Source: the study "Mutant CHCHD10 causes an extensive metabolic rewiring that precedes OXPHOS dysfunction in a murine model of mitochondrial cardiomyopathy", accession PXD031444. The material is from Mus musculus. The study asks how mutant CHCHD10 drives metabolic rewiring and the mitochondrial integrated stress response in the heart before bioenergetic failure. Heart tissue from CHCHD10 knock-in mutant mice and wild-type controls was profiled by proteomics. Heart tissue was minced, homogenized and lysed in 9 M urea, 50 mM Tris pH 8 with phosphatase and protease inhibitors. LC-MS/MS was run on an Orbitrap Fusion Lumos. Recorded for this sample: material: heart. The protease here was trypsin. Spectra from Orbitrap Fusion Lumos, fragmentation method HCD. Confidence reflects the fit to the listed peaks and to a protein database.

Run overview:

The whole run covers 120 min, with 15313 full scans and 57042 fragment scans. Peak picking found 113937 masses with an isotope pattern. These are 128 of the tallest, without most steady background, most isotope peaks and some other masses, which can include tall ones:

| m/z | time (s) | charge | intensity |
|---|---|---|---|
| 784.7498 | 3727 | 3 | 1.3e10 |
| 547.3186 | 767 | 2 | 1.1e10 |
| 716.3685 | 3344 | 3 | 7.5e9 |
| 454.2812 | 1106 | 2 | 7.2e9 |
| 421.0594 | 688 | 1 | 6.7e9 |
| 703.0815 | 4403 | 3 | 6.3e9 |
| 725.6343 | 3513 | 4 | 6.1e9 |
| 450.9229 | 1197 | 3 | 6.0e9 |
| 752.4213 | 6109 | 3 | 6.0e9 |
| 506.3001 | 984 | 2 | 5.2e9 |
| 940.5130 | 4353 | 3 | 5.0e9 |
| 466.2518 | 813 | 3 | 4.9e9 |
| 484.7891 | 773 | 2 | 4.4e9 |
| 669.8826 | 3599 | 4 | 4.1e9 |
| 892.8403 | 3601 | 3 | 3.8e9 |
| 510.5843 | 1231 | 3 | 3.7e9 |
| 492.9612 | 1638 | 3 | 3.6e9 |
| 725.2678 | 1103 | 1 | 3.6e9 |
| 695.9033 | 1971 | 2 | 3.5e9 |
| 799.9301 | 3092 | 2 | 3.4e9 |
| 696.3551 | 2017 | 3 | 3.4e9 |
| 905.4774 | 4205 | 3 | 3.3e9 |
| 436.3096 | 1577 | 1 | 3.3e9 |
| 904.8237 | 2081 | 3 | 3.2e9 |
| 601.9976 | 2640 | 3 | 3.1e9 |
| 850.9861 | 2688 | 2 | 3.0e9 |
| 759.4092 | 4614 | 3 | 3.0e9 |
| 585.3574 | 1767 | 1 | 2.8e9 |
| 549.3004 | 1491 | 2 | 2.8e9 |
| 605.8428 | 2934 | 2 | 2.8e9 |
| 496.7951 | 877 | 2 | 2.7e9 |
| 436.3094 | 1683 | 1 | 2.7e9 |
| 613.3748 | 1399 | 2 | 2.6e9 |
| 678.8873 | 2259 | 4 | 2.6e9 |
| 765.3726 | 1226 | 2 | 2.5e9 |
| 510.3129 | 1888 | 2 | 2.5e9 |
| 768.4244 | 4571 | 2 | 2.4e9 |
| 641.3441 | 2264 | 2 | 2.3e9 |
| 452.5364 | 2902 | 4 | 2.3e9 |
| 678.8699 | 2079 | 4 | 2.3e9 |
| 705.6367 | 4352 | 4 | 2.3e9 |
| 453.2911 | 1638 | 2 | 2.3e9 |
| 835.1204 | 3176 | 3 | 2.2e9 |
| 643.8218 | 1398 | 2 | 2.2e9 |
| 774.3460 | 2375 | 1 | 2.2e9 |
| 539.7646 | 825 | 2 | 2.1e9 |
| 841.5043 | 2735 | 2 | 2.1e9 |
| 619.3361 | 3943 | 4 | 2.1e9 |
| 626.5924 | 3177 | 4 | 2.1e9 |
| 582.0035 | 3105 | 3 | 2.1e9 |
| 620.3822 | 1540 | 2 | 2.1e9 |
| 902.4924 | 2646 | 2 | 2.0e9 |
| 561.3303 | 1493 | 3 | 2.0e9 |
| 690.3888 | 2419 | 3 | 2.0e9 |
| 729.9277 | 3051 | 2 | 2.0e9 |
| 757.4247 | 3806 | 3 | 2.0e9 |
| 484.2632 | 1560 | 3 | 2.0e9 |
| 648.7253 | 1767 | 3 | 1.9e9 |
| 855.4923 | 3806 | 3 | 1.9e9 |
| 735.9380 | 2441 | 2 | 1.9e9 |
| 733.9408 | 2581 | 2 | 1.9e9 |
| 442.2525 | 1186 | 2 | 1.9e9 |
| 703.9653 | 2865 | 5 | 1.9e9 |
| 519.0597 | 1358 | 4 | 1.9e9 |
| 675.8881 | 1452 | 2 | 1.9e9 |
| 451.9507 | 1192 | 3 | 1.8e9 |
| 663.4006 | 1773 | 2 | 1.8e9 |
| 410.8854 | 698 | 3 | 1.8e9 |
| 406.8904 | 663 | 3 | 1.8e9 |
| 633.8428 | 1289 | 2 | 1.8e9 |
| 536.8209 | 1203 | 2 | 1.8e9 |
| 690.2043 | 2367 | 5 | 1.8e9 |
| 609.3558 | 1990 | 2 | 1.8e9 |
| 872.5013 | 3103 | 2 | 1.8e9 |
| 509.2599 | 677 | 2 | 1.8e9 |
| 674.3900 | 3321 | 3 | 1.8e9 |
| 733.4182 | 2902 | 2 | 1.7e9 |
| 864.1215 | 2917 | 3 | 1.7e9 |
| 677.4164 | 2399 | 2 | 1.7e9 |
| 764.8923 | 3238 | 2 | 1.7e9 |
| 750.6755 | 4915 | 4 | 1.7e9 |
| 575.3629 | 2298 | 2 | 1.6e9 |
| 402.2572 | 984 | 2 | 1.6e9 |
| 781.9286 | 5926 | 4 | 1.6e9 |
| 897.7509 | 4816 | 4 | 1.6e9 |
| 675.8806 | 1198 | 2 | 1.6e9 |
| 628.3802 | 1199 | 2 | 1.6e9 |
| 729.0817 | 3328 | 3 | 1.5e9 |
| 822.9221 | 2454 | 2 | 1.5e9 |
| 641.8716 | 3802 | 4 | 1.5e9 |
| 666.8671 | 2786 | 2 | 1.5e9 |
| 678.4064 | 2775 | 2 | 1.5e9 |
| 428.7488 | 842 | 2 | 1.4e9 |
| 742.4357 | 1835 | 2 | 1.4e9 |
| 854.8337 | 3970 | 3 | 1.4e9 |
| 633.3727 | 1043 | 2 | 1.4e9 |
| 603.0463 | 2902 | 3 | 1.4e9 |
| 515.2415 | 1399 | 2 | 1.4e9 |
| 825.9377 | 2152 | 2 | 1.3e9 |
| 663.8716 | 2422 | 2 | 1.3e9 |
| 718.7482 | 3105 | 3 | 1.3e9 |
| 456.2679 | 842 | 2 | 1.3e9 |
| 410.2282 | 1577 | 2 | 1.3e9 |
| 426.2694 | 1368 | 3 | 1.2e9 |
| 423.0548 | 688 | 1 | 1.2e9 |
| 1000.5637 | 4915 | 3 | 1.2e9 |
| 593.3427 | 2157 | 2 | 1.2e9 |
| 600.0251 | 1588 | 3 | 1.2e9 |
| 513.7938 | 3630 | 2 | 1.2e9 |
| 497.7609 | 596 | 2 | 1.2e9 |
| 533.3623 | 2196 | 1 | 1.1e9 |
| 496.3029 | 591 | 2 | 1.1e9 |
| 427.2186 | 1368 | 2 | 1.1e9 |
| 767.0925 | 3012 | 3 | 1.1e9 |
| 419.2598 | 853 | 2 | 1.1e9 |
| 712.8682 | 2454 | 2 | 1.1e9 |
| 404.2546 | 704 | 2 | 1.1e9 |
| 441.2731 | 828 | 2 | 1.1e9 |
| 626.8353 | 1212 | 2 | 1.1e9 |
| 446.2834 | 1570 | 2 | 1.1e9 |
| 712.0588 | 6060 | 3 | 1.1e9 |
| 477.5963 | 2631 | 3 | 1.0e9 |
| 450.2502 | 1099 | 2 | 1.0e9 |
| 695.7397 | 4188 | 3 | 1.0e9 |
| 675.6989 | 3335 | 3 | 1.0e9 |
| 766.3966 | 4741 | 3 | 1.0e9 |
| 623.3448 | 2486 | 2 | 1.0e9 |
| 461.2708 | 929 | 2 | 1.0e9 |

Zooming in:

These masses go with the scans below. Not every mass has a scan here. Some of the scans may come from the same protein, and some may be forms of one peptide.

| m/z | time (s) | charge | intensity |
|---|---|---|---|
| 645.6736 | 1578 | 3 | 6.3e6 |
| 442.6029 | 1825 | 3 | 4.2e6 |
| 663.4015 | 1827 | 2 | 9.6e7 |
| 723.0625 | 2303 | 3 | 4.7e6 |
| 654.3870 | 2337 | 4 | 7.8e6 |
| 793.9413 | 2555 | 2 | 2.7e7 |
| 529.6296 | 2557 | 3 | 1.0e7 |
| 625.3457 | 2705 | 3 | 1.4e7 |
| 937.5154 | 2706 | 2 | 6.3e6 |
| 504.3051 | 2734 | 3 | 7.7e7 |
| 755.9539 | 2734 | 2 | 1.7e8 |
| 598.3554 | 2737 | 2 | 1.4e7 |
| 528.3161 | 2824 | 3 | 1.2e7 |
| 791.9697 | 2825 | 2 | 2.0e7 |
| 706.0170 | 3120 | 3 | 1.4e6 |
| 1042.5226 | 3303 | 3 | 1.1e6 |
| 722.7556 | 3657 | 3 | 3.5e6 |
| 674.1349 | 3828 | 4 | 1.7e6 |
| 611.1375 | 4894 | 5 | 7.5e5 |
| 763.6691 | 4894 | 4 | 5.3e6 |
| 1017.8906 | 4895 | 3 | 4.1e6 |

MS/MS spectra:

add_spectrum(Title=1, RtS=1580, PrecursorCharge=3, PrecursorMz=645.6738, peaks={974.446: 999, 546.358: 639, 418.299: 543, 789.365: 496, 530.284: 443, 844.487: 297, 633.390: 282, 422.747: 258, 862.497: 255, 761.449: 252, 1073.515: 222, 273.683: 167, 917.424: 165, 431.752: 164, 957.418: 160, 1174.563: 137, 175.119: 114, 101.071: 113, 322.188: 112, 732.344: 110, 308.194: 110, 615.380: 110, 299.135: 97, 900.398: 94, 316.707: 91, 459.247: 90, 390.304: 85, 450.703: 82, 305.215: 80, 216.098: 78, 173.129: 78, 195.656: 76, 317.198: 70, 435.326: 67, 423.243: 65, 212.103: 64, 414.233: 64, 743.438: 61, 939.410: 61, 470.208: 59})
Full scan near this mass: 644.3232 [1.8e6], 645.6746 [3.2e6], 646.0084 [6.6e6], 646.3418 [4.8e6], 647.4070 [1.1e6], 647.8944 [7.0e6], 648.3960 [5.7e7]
Proposed peptide: [+304.2071]-IQSQTVGQGSDAHFR [very strong, 99%]
From: Titin (Ttn, A2ASS6)
Peak labels: 101.071 = immonium Q | 175.119 = y1 | 216.098 = QS internal | 305.215 = intact tag | 322.188 = y2 | 390.304 = a1 | 418.299 = b1 | 450.703 = y8-NH3(2+) | 459.247 = y3 | 530.284 = y4 | 546.358 = b2 | 615.380 = b3-H2O | 633.390 = b3 | 732.344 = y6 | 743.438 = b4-H2O | 761.449 = b4 | 789.365 = y7 | 844.487 = b5-H2O | 862.497 = b5 | 900.398 = y8-NH3 | 917.424 = y8 | 957.418 = y9-NH3 | 974.446 = y9 | 1073.515 = y10 | 1174.563 = y11

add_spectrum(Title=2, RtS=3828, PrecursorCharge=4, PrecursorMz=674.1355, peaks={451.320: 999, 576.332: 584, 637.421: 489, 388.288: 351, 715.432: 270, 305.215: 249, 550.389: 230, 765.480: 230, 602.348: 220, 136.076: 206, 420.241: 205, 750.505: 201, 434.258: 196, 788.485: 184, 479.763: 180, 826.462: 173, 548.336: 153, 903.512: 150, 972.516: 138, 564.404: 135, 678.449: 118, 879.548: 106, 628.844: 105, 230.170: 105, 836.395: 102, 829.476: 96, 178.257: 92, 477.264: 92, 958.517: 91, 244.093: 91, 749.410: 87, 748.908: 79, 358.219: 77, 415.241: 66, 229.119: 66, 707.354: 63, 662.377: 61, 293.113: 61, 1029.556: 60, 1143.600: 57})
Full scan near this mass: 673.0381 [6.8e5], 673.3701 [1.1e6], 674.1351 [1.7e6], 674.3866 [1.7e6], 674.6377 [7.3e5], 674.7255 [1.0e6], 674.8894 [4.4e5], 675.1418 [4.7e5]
Proposed peptide: [+304.2071]-N[+0.9840]GVVLDSNDK[+304.2071]YEISVK[+304.2071] [very strong, 99%]
From: Titin (Ttn, A2ASS6)
Peak labels: 136.076 = immonium Y | 229.119 = LD internal | 293.113 = YE internal | 305.215 = intact tag | 420.241 = b1 | 451.320 = y1 | 477.264 = b2 | 548.336 = a3 | 550.389 = y2 | 576.332 = b3 | 637.421 = y3 | 662.377 = NDK[+304.2071] internal | 749.410 = SNDK[+304.2071] internal | 750.505 = y4 | 788.485 = b5 | 826.462 = b10(2+) | 879.548 = y5 | 903.512 = b6 | 972.516 = b12(2+)

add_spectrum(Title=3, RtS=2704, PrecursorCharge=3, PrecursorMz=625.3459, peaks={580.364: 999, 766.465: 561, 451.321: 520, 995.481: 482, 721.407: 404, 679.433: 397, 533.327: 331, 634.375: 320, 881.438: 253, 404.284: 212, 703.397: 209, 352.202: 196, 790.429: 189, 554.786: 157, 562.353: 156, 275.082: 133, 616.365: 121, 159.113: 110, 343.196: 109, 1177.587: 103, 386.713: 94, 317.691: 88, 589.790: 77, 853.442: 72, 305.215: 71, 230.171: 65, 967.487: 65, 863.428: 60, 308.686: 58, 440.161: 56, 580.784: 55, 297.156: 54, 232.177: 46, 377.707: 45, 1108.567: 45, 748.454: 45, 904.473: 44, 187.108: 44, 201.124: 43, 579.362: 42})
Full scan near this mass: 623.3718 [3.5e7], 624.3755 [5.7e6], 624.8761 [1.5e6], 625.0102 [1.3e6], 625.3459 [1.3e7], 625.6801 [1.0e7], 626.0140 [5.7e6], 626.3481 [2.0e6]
Proposed peptide: [+304.2071]-VETSC[+57.0215]NLSVEK[+304.2071] [very strong, 99%]
From: Titin (Ttn, A2ASS6)
Peak labels: 159.113 = SV-CO internal | 187.108 = SV internal | 201.124 = LS internal | 275.082 = C[+57.0215]N internal | 305.215 = intact tag | 404.284 = b1 | 451.321 = y1 | 533.327 = b2 | 562.353 = y2-H2O | 580.364 = y2 | 616.365 = b3-H2O | 634.375 = b3 | 679.433 = y3 | 703.397 = b4-H2O | 721.407 = b4 | 748.454 = y4-H2O | 766.465 = y4 | 853.442 = a5 | 863.428 = b5-H2O | 881.438 = b5 | 967.487 = a6 | 995.481 = b6 | 1108.567 = b7 | 1177.587 = b8-H2O

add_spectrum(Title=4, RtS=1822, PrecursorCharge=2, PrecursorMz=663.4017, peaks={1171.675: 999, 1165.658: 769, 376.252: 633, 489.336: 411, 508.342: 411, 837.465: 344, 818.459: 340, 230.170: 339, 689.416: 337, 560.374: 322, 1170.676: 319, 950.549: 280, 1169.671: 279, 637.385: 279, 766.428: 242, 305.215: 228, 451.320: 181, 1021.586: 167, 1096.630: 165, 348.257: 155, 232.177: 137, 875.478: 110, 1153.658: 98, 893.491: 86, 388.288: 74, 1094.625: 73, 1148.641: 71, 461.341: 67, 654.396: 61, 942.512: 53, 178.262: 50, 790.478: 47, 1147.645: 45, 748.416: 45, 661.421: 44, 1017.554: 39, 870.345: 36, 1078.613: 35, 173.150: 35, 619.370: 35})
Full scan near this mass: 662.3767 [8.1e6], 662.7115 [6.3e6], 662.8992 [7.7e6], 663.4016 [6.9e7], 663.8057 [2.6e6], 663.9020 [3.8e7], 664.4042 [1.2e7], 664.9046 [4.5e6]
Proposed peptide: [+304.2071]-ALAEEGK[+304.2071] [very strong, 99%]
From: Titin (Ttn, A2ASS6)
Peak labels: 305.215 = intact tag | 348.257 = a1 | 376.252 = b1 | 451.320 = y1 | 461.341 = a2 | 489.336 = b2 | 508.342 = y2 | 560.374 = b3 | 619.370 = y3-H2O | 637.385 = y3 | 654.396 = p-H2O(2+) | 661.421 = a4 | 689.416 = b4 | 748.416 = y4-H2O | 766.428 = y4 | 818.459 = b5 | 837.465 = y5 | 875.478 = b6 | 950.549 = y6

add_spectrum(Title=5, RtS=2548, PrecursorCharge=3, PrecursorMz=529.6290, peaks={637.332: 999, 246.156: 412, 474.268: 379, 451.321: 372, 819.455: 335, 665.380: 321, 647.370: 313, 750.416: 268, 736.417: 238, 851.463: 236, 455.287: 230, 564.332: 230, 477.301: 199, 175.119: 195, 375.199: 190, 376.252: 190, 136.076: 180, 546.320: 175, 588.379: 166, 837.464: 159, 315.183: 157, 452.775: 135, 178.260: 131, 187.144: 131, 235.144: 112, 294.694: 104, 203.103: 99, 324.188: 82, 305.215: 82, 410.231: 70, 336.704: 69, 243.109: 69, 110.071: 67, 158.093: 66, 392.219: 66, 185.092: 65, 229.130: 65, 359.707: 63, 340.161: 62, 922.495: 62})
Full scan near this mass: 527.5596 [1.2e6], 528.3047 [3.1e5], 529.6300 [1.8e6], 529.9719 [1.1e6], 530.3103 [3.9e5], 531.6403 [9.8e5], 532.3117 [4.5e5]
Proposed peptide: [+304.2071]-ATSTATLYVEAR [very strong, 99%]
From: Titin (Ttn, A2ASS6)
Peak labels: 136.076 = immonium Y | 158.093 = y1-NH3 | 175.119 = y1 | 229.130 = y2-NH3 | 246.156 = y2 | 305.215 = intact tag | 375.199 = y3 | 376.252 = b1 | 474.268 = y4 | 477.301 = b2 | 546.320 = b3-H2O | 564.332 = b3 | 637.332 = y5 | 647.370 = b4-H2O | 665.380 = b4 | 736.417 = b5 | 750.416 = y6 | 819.455 = b6-H2O | 837.464 = b6 | 851.463 = y7 | 922.495 = y8

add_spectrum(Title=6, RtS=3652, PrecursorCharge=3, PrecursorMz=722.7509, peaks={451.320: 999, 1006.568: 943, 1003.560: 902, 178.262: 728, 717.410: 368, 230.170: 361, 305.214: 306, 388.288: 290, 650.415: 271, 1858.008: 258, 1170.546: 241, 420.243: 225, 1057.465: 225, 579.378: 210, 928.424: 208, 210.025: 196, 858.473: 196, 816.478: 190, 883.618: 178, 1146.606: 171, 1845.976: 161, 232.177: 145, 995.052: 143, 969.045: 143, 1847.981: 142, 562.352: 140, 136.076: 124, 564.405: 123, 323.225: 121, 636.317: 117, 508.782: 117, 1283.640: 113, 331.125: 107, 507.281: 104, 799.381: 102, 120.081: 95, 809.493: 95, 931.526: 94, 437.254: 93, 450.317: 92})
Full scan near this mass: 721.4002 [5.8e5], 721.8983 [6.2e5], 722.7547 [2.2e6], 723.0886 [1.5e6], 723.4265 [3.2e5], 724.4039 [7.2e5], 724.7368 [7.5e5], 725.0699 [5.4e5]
Proposed peptide: [+304.2071]-DESYEELLK[+304.2071]K[+304.2071] [strong, 90%]
From: Titin (Ttn, A2ASS6)
Peak labels: 136.076 = immonium Y | 305.214 = intact tag | 420.243 = b1 | 451.320 = y1 | 636.317 = b3 | 799.381 = b4 | 809.493 = y8(2+) | 858.473 = b9(2+) | 883.618 = y2 | 928.424 = b5 | 1057.465 = b6 | 1170.546 = b7 | 1283.640 = b8

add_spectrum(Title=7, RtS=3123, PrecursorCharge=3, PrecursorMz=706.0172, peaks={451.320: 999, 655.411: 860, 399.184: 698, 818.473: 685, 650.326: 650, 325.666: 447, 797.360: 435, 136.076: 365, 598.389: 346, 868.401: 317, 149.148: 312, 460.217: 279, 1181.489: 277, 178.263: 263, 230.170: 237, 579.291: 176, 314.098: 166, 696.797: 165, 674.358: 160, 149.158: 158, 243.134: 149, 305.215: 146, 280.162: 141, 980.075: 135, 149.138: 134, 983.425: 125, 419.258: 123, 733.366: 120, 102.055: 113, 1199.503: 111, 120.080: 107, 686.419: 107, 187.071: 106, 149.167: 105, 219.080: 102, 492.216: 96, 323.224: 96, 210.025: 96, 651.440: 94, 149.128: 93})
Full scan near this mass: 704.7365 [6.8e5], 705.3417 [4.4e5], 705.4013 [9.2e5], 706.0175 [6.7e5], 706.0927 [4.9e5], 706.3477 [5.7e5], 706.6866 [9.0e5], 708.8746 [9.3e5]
Proposed peptide: [+304.2071]-NC[+57.0215]AM[+15.9949]ADESVYGFK[+304.2071] [very strong, 99%]
From: Titin (Ttn, A2ASS6)
Peak labels: 102.055 = immonium E | 120.080 = immonium F | 136.076 = immonium Y | 187.071 = AD internal | 219.080 = AM[+15.9949] internal | 305.215 = intact tag | 419.258 = b1 | 451.320 = y1 | 579.291 = b2 | 598.389 = y2 | 650.326 = b3 | 655.411 = y3 | 733.366 = b4-CH4SO | 797.360 = b4 | 818.473 = y4 | 868.401 = b5 | 983.425 = b6 | 1181.489 = b8-H2O | 1199.503 = b8

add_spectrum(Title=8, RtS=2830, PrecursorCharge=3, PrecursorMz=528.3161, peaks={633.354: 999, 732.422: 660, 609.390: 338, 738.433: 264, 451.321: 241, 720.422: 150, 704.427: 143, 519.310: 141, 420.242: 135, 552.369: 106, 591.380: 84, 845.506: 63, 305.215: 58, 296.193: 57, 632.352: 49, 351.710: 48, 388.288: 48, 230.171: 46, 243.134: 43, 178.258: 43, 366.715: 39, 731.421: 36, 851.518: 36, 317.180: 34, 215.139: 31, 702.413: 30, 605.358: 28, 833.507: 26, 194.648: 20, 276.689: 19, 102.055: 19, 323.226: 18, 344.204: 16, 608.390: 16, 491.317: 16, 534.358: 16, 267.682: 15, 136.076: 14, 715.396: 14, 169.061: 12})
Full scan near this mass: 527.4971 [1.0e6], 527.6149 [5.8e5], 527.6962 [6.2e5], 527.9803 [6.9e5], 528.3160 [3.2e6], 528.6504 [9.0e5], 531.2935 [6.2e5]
Proposed peptide: [+304.2071]-DVNVIEGTK[+304.2071] [very strong, 99%]
From: Titin (Ttn, A2ASS6)
Peak labels: 102.055 = immonium E | 215.139 = IE-CO internal | 243.134 = IE internal | 267.682 = y2-H2O(2+) | 276.689 = y2(2+) | 296.193 = y3-H2O(2+) | 305.215 = intact tag | 420.242 = b1 | 451.321 = y1 | 491.317 = a2 | 519.310 = b2 | 534.358 = y2-H2O | 552.369 = y2 | 591.380 = y3-H2O | 605.358 = a3 | 609.390 = y3 | 633.354 = b3 | 704.427 = a4 | 715.396 = b4-NH3 | 720.422 = y4-H2O | 732.422 = b4 | 738.433 = y4 | 833.507 = y5-H2O | 845.506 = b5 | 851.518 = y5

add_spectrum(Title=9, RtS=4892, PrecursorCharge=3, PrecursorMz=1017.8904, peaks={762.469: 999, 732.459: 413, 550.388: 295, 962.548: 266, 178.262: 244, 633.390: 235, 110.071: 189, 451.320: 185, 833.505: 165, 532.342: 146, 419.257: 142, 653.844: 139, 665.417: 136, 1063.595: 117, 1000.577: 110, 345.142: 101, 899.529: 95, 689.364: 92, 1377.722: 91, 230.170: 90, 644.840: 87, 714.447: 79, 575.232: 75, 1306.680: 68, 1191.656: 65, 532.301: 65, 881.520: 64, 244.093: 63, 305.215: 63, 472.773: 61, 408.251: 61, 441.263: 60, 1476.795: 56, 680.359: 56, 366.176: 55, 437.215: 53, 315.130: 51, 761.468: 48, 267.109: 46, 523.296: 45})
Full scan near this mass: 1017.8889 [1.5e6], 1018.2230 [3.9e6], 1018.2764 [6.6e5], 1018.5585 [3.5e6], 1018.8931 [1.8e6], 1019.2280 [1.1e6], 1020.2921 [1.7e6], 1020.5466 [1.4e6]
Proposed peptide: [+304.2071]-NLTVTETQDAVFSVELTHPDVK[+304.2071] [very strong, 99%]
From: Titin (Ttn, A2ASS6)
Peak labels: 110.071 = immonium H | 244.093 = QD internal | 305.215 = intact tag | 315.130 = QDA internal | 345.142 = TQD internal | 419.257 = b1 | 441.263 = y5-H2O(2+) | 451.320 = y1 | 532.342 = b2 | 550.388 = y2 | 633.390 = b3 | 665.417 = y3 | 714.447 = b4-H2O | 732.459 = b4 | 762.469 = y4 | 833.505 = b5 | 881.520 = y5-H2O | 899.529 = y5 | 962.548 = b6 | 1000.577 = y6 | 1063.595 = b7 | 1191.656 = b8 | 1306.680 = b9 | 1377.722 = b10 | 1476.795 = b11

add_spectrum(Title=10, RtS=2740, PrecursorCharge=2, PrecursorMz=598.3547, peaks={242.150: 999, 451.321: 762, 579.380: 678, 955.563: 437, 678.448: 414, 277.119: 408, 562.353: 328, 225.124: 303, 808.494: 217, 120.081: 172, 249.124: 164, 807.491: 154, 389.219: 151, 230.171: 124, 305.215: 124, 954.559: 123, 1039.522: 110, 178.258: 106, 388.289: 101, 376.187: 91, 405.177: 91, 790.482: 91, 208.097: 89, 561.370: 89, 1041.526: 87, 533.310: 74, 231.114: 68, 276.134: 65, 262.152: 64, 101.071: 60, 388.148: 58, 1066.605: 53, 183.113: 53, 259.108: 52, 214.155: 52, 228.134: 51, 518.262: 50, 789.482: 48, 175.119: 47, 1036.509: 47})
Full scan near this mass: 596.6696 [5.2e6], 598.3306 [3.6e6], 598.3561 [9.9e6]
Proposed peptide: LQFEVQK[+304.2071] [very strong, 99%]
From: Titin (Ttn, A2ASS6)
Peak labels: 101.071 = immonium Q | 120.081 = immonium F | 214.155 = a2 | 225.124 = b2-NH3 | 228.134 = VQ internal | 242.150 = b2 | 249.124 = FE-CO internal | 259.108 = FE-H2O internal | 276.134 = QF internal | 277.119 = FE internal | 305.215 = intact tag | 376.187 = FEV internal | 389.219 = b3 | 405.177 = QFE internal | 451.321 = y1 | 518.262 = b4 | 561.370 = y2-H2O | 562.353 = y2-NH3 | 579.380 = y2 | 678.448 = y3 | 789.482 = y4-H2O | 807.491 = y4 | 954.559 = y5

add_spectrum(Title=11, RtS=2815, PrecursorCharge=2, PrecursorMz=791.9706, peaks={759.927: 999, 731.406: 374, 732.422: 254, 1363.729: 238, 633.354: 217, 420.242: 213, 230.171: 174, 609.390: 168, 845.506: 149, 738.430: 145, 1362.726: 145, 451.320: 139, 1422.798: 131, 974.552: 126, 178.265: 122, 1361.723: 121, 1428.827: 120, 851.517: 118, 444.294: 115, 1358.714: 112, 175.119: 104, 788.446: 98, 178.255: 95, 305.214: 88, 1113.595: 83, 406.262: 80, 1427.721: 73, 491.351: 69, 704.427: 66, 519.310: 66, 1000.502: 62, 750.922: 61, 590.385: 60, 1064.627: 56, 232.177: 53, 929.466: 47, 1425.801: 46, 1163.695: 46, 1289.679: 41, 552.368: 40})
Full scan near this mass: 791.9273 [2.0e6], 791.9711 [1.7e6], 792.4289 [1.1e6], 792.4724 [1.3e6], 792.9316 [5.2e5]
Same neutral mass as scan 8, in a different charge state and at about the same time. The peaks in common include that scan's b3, b4, b5, y1, y2, y3, y4 and y5.
Proposed peptide: [+304.2071]-DVNVIEGTK[+304.2071] [very strong, 99%]
From: Titin (Ttn, A2ASS6)
Peak labels: 305.214 = intact tag | 420.242 = b1 | 451.320 = y1 | 519.310 = b2 | 552.368 = y2 | 609.390 = y3 | 633.354 = b3 | 704.427 = a4 | 732.422 = b4 | 738.430 = y4 | 845.506 = b5 | 851.517 = y5 | 974.552 = b6 | 1064.627 = y7 | 1163.695 = y8

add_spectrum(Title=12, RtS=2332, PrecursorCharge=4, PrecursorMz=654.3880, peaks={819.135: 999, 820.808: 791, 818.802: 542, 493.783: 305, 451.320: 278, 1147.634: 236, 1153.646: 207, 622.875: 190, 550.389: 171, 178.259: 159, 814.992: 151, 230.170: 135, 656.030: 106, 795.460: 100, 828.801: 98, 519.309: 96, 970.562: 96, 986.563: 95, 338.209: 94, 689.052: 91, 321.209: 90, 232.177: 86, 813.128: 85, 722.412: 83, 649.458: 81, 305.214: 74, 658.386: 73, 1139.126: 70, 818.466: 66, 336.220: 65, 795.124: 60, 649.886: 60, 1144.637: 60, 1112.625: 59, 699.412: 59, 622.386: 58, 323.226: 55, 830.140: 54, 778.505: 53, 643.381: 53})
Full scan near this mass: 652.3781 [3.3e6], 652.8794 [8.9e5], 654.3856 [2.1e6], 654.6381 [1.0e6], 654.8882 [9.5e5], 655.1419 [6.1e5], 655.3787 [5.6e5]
Proposed peptide: [+304.2071]-VDRPVDTSETK[+304.2071]EVVK[+304.2071] [very strong, 99%]
From: Titin (Ttn, A2ASS6)
Peak labels: 305.214 = intact tag | 338.209 = b3(2+) | 451.320 = y1 | 493.783 = b6(2+) | 519.309 = b2 | 550.389 = y2 | 649.458 = y3 | 649.886 = p-H2O(4+) | 656.030 = b12(3+) | 658.386 = b3-NH3 | 689.052 = b13(3+) | 699.412 = y13(3+) | 778.505 = y4 | 814.992 = y9(2+) | 970.562 = y12(2+) | 986.563 = b6

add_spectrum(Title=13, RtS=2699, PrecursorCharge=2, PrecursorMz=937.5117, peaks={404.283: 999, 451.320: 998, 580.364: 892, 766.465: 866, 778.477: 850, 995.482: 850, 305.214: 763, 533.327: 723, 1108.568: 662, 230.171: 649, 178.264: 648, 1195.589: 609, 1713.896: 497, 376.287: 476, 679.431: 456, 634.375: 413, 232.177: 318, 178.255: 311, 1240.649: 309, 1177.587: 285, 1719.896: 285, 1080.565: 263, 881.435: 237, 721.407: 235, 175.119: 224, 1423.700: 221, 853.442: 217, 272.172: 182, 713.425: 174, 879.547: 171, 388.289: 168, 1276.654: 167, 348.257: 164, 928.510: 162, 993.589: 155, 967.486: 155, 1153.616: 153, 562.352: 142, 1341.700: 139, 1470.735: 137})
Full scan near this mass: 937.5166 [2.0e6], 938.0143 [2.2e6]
Same neutral mass as scan 3, at another charge and at about the same time. The peaks in common include that scan's b4, b5, b6, b7, y1, y2, y3 and y4.
Proposed peptide: [+304.2071]-VETSC[+57.0215]NLSVEK[+304.2071] [very strong, 99%]
From: Titin (Ttn, A2ASS6)
Peak labels: 305.214 = intact tag | 376.287 = a1 | 404.283 = b1 | 451.320 = y1 | 533.327 = b2 | 562.352 = y2-H2O | 580.364 = y2 | 634.375 = b3 | 679.431 = y3 | 721.407 = b4 | 766.465 = y4 | 853.442 = a5 | 879.547 = y5 | 881.435 = b5 | 928.510 = p-H2O(2+) | 967.486 = a6 | 993.589 = y6 | 995.482 = b6 | 1080.565 = a7 | 1108.568 = b7 | 1153.616 = y7 | 1177.587 = b8-H2O | 1195.589 = b8 | 1240.649 = y8 | 1276.654 = b9-H2O | 1341.700 = y9 | 1423.700 = b10 | 1470.735 = y10

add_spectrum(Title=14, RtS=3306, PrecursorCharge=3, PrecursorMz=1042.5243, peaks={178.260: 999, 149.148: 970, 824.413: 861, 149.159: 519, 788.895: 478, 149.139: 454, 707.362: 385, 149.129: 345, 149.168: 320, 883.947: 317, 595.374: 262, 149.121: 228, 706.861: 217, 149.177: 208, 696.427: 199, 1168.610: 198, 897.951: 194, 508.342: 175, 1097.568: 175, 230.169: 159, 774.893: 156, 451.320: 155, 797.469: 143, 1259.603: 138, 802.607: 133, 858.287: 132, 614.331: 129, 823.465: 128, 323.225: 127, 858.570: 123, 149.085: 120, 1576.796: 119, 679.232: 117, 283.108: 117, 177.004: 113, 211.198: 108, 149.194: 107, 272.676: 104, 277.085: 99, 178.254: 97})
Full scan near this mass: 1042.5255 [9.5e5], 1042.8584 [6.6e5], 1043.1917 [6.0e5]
Proposed peptide: [+304.2071]-MK[+304.2071]DDEGEYAFYAGENTTSGK[+304.2071] [very strong, 99%]
From: Titin (Ttn, A2ASS6)
Peak labels: 451.320 = y1 | 508.342 = y2 | 595.374 = y3 | 614.331 = b5(2+) | 696.427 = y4 | 707.362 = b7(2+) | 788.895 = b8(2+) | 797.469 = y5 | 824.413 = b9(2+) | 897.951 = b10(2+) | 1097.568 = y8 | 1168.610 = y9 | 1576.796 = b8

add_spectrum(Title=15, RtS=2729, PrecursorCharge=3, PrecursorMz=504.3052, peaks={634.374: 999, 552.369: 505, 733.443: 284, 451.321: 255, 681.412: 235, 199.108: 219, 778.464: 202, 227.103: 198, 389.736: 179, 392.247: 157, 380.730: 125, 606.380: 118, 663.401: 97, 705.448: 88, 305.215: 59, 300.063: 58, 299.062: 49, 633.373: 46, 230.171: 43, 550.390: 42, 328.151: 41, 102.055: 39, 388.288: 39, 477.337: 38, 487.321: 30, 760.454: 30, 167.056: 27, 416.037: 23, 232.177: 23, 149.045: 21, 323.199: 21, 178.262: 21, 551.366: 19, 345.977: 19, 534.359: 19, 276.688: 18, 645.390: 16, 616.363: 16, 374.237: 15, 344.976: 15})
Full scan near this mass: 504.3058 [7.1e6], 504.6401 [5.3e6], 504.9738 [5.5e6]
Proposed peptide: [+304.2071]-SIEVPETK[+304.2071] [very strong, 99%]
From: Titin (Ttn, A2ASS6)
Peak labels: 102.055 = immonium E | 199.108 = PE-CO internal | 227.103 = PE internal | 276.688 = y2(2+) | 305.215 = intact tag | 328.151 = PET internal | 380.730 = y4-H2O(2+) | 389.736 = y4(2+) | 392.247 = b1 | 451.321 = y1 | 477.337 = a2 | 487.321 = b2-H2O | 534.359 = y2-H2O | 552.369 = y2 | 606.380 = a3 | 616.363 = b3-H2O | 634.374 = b3 | 663.401 = y3-H2O | 681.412 = y3 | 705.448 = a4 | 733.443 = b4 | 760.454 = y4-H2O | 778.464 = y4

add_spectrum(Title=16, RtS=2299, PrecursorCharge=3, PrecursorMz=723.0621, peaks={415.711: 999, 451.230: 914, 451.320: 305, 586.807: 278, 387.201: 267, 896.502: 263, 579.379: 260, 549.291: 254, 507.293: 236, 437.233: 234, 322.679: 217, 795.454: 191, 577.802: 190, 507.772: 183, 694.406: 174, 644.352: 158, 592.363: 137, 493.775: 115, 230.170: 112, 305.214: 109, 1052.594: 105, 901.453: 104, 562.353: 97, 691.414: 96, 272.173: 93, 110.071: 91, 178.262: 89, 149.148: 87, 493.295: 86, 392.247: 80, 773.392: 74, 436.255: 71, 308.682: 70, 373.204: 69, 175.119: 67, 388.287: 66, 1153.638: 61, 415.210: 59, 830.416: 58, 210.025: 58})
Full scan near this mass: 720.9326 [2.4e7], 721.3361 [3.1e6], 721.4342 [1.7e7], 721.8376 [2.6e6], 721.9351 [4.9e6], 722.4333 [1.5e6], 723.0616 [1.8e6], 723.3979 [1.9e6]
Proposed peptide: [+304.2071]-MAHEGALTGVTTDQK[+304.2071] [very strong, 99%]
From: Titin (Ttn, A2ASS6)
Peak labels: 110.071 = immonium H | 305.214 = intact tag | 322.679 = b3(2+) | 387.201 = b4(2+) | 415.711 = b5(2+) | 436.255 = b1 | 451.230 = b6(2+) | 451.320 = y1 | 507.293 = b2 | 507.772 = b7(2+) | 549.291 = b8-H2O(2+) | 562.353 = y2-NH3 | 577.802 = b9-H2O(2+) | 579.379 = y2 | 586.807 = b9(2+) | 644.352 = b3 | 694.406 = y3 | 773.392 = b4 | 795.454 = y4 | 830.416 = b5 | 896.502 = y5 | 901.453 = b6 | 1052.594 = y7 | 1153.638 = y8

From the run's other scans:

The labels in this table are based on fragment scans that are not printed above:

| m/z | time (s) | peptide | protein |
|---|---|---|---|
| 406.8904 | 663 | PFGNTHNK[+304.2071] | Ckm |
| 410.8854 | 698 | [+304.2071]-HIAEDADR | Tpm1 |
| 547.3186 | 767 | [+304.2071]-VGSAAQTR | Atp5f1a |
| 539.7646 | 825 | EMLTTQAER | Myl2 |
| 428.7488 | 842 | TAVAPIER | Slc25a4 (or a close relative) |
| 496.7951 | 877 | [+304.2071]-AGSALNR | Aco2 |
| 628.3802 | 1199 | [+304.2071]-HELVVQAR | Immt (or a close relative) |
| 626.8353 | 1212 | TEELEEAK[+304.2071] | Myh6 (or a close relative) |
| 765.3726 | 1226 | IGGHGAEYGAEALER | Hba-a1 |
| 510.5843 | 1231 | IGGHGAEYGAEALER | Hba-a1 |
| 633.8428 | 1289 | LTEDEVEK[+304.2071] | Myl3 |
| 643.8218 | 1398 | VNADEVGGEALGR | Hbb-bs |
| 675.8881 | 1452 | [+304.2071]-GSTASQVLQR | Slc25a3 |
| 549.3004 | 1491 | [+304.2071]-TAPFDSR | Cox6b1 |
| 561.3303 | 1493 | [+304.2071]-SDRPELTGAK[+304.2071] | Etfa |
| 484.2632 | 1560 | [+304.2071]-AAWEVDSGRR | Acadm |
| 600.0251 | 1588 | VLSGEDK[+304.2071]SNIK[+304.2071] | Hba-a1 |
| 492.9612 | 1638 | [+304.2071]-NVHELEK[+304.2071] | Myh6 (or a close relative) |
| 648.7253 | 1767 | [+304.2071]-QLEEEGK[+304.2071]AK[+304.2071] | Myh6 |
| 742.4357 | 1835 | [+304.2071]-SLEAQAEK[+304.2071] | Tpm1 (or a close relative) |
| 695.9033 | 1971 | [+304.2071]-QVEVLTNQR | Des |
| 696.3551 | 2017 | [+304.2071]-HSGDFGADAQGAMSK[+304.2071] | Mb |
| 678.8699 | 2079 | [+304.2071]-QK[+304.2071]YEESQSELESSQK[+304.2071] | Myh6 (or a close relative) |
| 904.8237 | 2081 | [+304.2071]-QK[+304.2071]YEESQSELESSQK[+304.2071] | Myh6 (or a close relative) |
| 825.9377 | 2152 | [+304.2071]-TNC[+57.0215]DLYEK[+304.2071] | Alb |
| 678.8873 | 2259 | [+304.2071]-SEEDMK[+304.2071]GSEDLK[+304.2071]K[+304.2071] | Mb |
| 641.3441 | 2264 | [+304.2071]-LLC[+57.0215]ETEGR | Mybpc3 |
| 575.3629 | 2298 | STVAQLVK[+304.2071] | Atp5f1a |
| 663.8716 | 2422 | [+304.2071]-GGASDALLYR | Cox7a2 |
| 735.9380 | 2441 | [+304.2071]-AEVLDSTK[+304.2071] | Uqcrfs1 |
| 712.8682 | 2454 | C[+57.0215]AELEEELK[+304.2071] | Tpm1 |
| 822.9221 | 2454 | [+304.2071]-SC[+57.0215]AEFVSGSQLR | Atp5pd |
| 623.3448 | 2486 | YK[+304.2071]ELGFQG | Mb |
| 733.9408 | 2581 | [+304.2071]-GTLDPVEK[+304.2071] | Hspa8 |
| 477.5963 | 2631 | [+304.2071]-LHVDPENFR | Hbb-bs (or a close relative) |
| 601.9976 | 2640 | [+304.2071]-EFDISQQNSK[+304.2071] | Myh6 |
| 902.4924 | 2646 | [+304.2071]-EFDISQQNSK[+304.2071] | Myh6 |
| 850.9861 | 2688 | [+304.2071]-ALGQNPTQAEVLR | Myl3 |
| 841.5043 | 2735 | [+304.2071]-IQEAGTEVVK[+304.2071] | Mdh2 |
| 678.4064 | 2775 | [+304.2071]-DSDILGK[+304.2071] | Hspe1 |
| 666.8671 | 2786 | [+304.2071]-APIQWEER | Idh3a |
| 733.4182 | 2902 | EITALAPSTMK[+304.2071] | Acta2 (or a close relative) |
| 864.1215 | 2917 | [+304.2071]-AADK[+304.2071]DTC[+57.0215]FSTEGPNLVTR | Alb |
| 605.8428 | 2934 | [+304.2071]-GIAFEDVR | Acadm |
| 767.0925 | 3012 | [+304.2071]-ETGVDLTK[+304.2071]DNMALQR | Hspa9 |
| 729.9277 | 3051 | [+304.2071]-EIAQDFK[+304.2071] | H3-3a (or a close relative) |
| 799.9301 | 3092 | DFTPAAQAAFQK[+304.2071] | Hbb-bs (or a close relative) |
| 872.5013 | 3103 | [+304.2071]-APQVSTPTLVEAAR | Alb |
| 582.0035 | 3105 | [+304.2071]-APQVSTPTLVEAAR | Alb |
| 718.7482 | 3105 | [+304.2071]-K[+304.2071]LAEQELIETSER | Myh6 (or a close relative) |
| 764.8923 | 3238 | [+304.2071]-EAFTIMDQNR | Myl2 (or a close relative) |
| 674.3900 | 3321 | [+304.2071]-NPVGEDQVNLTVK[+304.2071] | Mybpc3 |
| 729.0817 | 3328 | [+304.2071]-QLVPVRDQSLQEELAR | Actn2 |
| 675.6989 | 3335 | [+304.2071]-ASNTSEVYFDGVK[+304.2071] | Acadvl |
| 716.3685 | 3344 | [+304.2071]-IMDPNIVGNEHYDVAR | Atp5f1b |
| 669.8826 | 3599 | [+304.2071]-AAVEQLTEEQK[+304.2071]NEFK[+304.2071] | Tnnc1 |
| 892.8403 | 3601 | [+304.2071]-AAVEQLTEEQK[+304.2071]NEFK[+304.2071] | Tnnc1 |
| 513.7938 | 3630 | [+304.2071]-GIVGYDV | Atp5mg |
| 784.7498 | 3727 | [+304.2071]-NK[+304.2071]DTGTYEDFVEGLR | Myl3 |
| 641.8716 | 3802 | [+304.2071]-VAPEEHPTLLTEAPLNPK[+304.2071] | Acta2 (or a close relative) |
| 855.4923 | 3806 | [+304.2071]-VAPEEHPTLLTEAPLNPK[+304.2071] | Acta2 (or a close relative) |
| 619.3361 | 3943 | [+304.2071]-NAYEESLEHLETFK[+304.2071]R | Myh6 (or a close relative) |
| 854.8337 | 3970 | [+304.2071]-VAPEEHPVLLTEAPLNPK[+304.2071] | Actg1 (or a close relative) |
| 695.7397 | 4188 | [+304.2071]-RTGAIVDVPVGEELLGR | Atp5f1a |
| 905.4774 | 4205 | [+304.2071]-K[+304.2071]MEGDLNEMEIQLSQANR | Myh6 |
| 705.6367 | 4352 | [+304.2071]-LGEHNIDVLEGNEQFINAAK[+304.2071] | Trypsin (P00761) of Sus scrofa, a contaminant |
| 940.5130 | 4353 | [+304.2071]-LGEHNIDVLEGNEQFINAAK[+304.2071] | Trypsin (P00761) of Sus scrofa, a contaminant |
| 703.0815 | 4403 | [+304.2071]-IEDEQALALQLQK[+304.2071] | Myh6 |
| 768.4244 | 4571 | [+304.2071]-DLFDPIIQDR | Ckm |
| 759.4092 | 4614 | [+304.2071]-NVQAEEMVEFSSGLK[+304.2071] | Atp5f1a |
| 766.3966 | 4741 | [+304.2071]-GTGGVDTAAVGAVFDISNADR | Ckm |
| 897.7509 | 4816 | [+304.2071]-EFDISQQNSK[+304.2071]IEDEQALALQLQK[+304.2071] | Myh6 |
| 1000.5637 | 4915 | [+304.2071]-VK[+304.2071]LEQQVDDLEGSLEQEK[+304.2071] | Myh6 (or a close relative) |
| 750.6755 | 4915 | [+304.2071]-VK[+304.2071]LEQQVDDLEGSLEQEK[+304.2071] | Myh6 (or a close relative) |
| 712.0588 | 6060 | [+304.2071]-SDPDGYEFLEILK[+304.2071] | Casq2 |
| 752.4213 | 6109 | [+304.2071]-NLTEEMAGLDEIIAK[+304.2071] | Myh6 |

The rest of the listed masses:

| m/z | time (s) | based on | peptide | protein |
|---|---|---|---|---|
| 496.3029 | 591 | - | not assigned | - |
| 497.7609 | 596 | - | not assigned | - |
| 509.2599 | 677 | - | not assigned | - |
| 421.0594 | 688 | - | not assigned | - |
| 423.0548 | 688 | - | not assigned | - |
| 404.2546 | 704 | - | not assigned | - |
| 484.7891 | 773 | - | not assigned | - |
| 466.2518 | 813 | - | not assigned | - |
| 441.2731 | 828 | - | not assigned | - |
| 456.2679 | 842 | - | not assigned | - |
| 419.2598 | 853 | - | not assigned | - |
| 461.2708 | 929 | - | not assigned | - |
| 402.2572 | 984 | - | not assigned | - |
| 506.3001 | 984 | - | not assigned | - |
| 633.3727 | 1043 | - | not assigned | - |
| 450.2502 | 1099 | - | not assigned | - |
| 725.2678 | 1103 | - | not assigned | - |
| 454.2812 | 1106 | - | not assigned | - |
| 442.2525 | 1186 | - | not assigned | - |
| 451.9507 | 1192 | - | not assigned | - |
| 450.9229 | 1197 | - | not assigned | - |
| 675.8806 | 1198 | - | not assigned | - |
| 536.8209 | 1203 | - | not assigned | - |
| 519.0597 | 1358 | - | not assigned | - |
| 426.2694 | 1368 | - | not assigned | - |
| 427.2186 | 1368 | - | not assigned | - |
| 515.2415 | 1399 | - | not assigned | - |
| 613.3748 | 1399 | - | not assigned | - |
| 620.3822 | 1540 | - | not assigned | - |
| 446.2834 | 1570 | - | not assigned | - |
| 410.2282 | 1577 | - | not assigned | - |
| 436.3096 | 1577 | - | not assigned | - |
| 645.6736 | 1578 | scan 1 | [+304.2071]-IQSQTVGQGSDAHFR | Ttn |
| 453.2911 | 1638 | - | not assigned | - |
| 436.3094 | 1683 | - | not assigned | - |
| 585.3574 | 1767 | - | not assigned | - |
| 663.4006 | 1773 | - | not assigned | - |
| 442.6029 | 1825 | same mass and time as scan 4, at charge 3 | [+304.2071]-ALAEEGK[+304.2071] | Ttn |
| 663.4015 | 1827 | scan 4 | [+304.2071]-ALAEEGK[+304.2071] | Ttn |
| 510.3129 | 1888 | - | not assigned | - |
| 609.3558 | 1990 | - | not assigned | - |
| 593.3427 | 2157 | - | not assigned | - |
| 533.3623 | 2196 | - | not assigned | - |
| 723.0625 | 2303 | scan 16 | [+304.2071]-MAHEGALTGVTTDQK[+304.2071] | Ttn |
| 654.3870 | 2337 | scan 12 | [+304.2071]-VDRPVDTSETK[+304.2071]EVVK[+304.2071] | Ttn |
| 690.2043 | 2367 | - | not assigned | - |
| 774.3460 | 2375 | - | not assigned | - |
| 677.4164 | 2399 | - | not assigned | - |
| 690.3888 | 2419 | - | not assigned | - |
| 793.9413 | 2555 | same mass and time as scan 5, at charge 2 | [+304.2071]-ATSTATLYVEAR | Ttn |
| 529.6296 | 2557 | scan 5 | [+304.2071]-ATSTATLYVEAR | Ttn |
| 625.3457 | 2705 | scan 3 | [+304.2071]-VETSC[+57.0215]NLSVEK[+304.2071] | Ttn |
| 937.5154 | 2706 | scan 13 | [+304.2071]-VETSC[+57.0215]NLSVEK[+304.2071] | Ttn |
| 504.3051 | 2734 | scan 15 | [+304.2071]-SIEVPETK[+304.2071] | Ttn |
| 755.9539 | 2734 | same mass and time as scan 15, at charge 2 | [+304.2071]-SIEVPETK[+304.2071] | Ttn |
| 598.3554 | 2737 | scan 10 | LQFEVQK[+304.2071] | Ttn |
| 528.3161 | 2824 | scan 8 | [+304.2071]-DVNVIEGTK[+304.2071] | Ttn |
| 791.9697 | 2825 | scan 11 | [+304.2071]-DVNVIEGTK[+304.2071] | Ttn |
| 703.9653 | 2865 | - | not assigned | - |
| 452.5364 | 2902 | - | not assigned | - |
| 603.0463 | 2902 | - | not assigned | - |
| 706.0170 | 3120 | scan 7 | [+304.2071]-NC[+57.0215]AM[+15.9949]ADESVYGFK[+304.2071] | Ttn |
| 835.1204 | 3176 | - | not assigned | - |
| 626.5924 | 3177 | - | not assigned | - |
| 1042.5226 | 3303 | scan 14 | [+304.2071]-MK[+304.2071]DDEGEYAFYAGENTTSGK[+304.2071] | Ttn |
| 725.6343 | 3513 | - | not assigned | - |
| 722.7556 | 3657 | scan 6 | [+304.2071]-DESYEELLK[+304.2071]K[+304.2071] | Ttn |
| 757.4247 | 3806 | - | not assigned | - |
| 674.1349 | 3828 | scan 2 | [+304.2071]-N[+0.9840]GVVLDSNDK[+304.2071]YEISVK[+304.2071] | Ttn |
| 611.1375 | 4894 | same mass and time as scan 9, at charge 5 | [+304.2071]-NLTVTETQDAVFSVELTHPDVK[+304.2071] | Ttn |
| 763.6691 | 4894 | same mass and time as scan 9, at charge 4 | [+304.2071]-NLTVTETQDAVFSVELTHPDVK[+304.2071] | Ttn |
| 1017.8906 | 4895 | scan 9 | [+304.2071]-NLTVTETQDAVFSVELTHPDVK[+304.2071] | Ttn |
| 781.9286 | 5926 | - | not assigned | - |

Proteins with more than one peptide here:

- Scans 1, 2, 3, 4, 5, 6, 7, 8, 9, 10, 11, 12, 13, 14, 15 and 16: 14 peptides of Titin (Ttn, A2ASS6). These scans cover residues 1828-1842, 1963-1984, 2030-2039, 2058-2064, 2090-2104, 2459-2467, 2528-2538, 2601-2620, 2721-2742, 2749-2764, 2774-2786, 2896-2903 and 3051-3062 of its 35213 residues.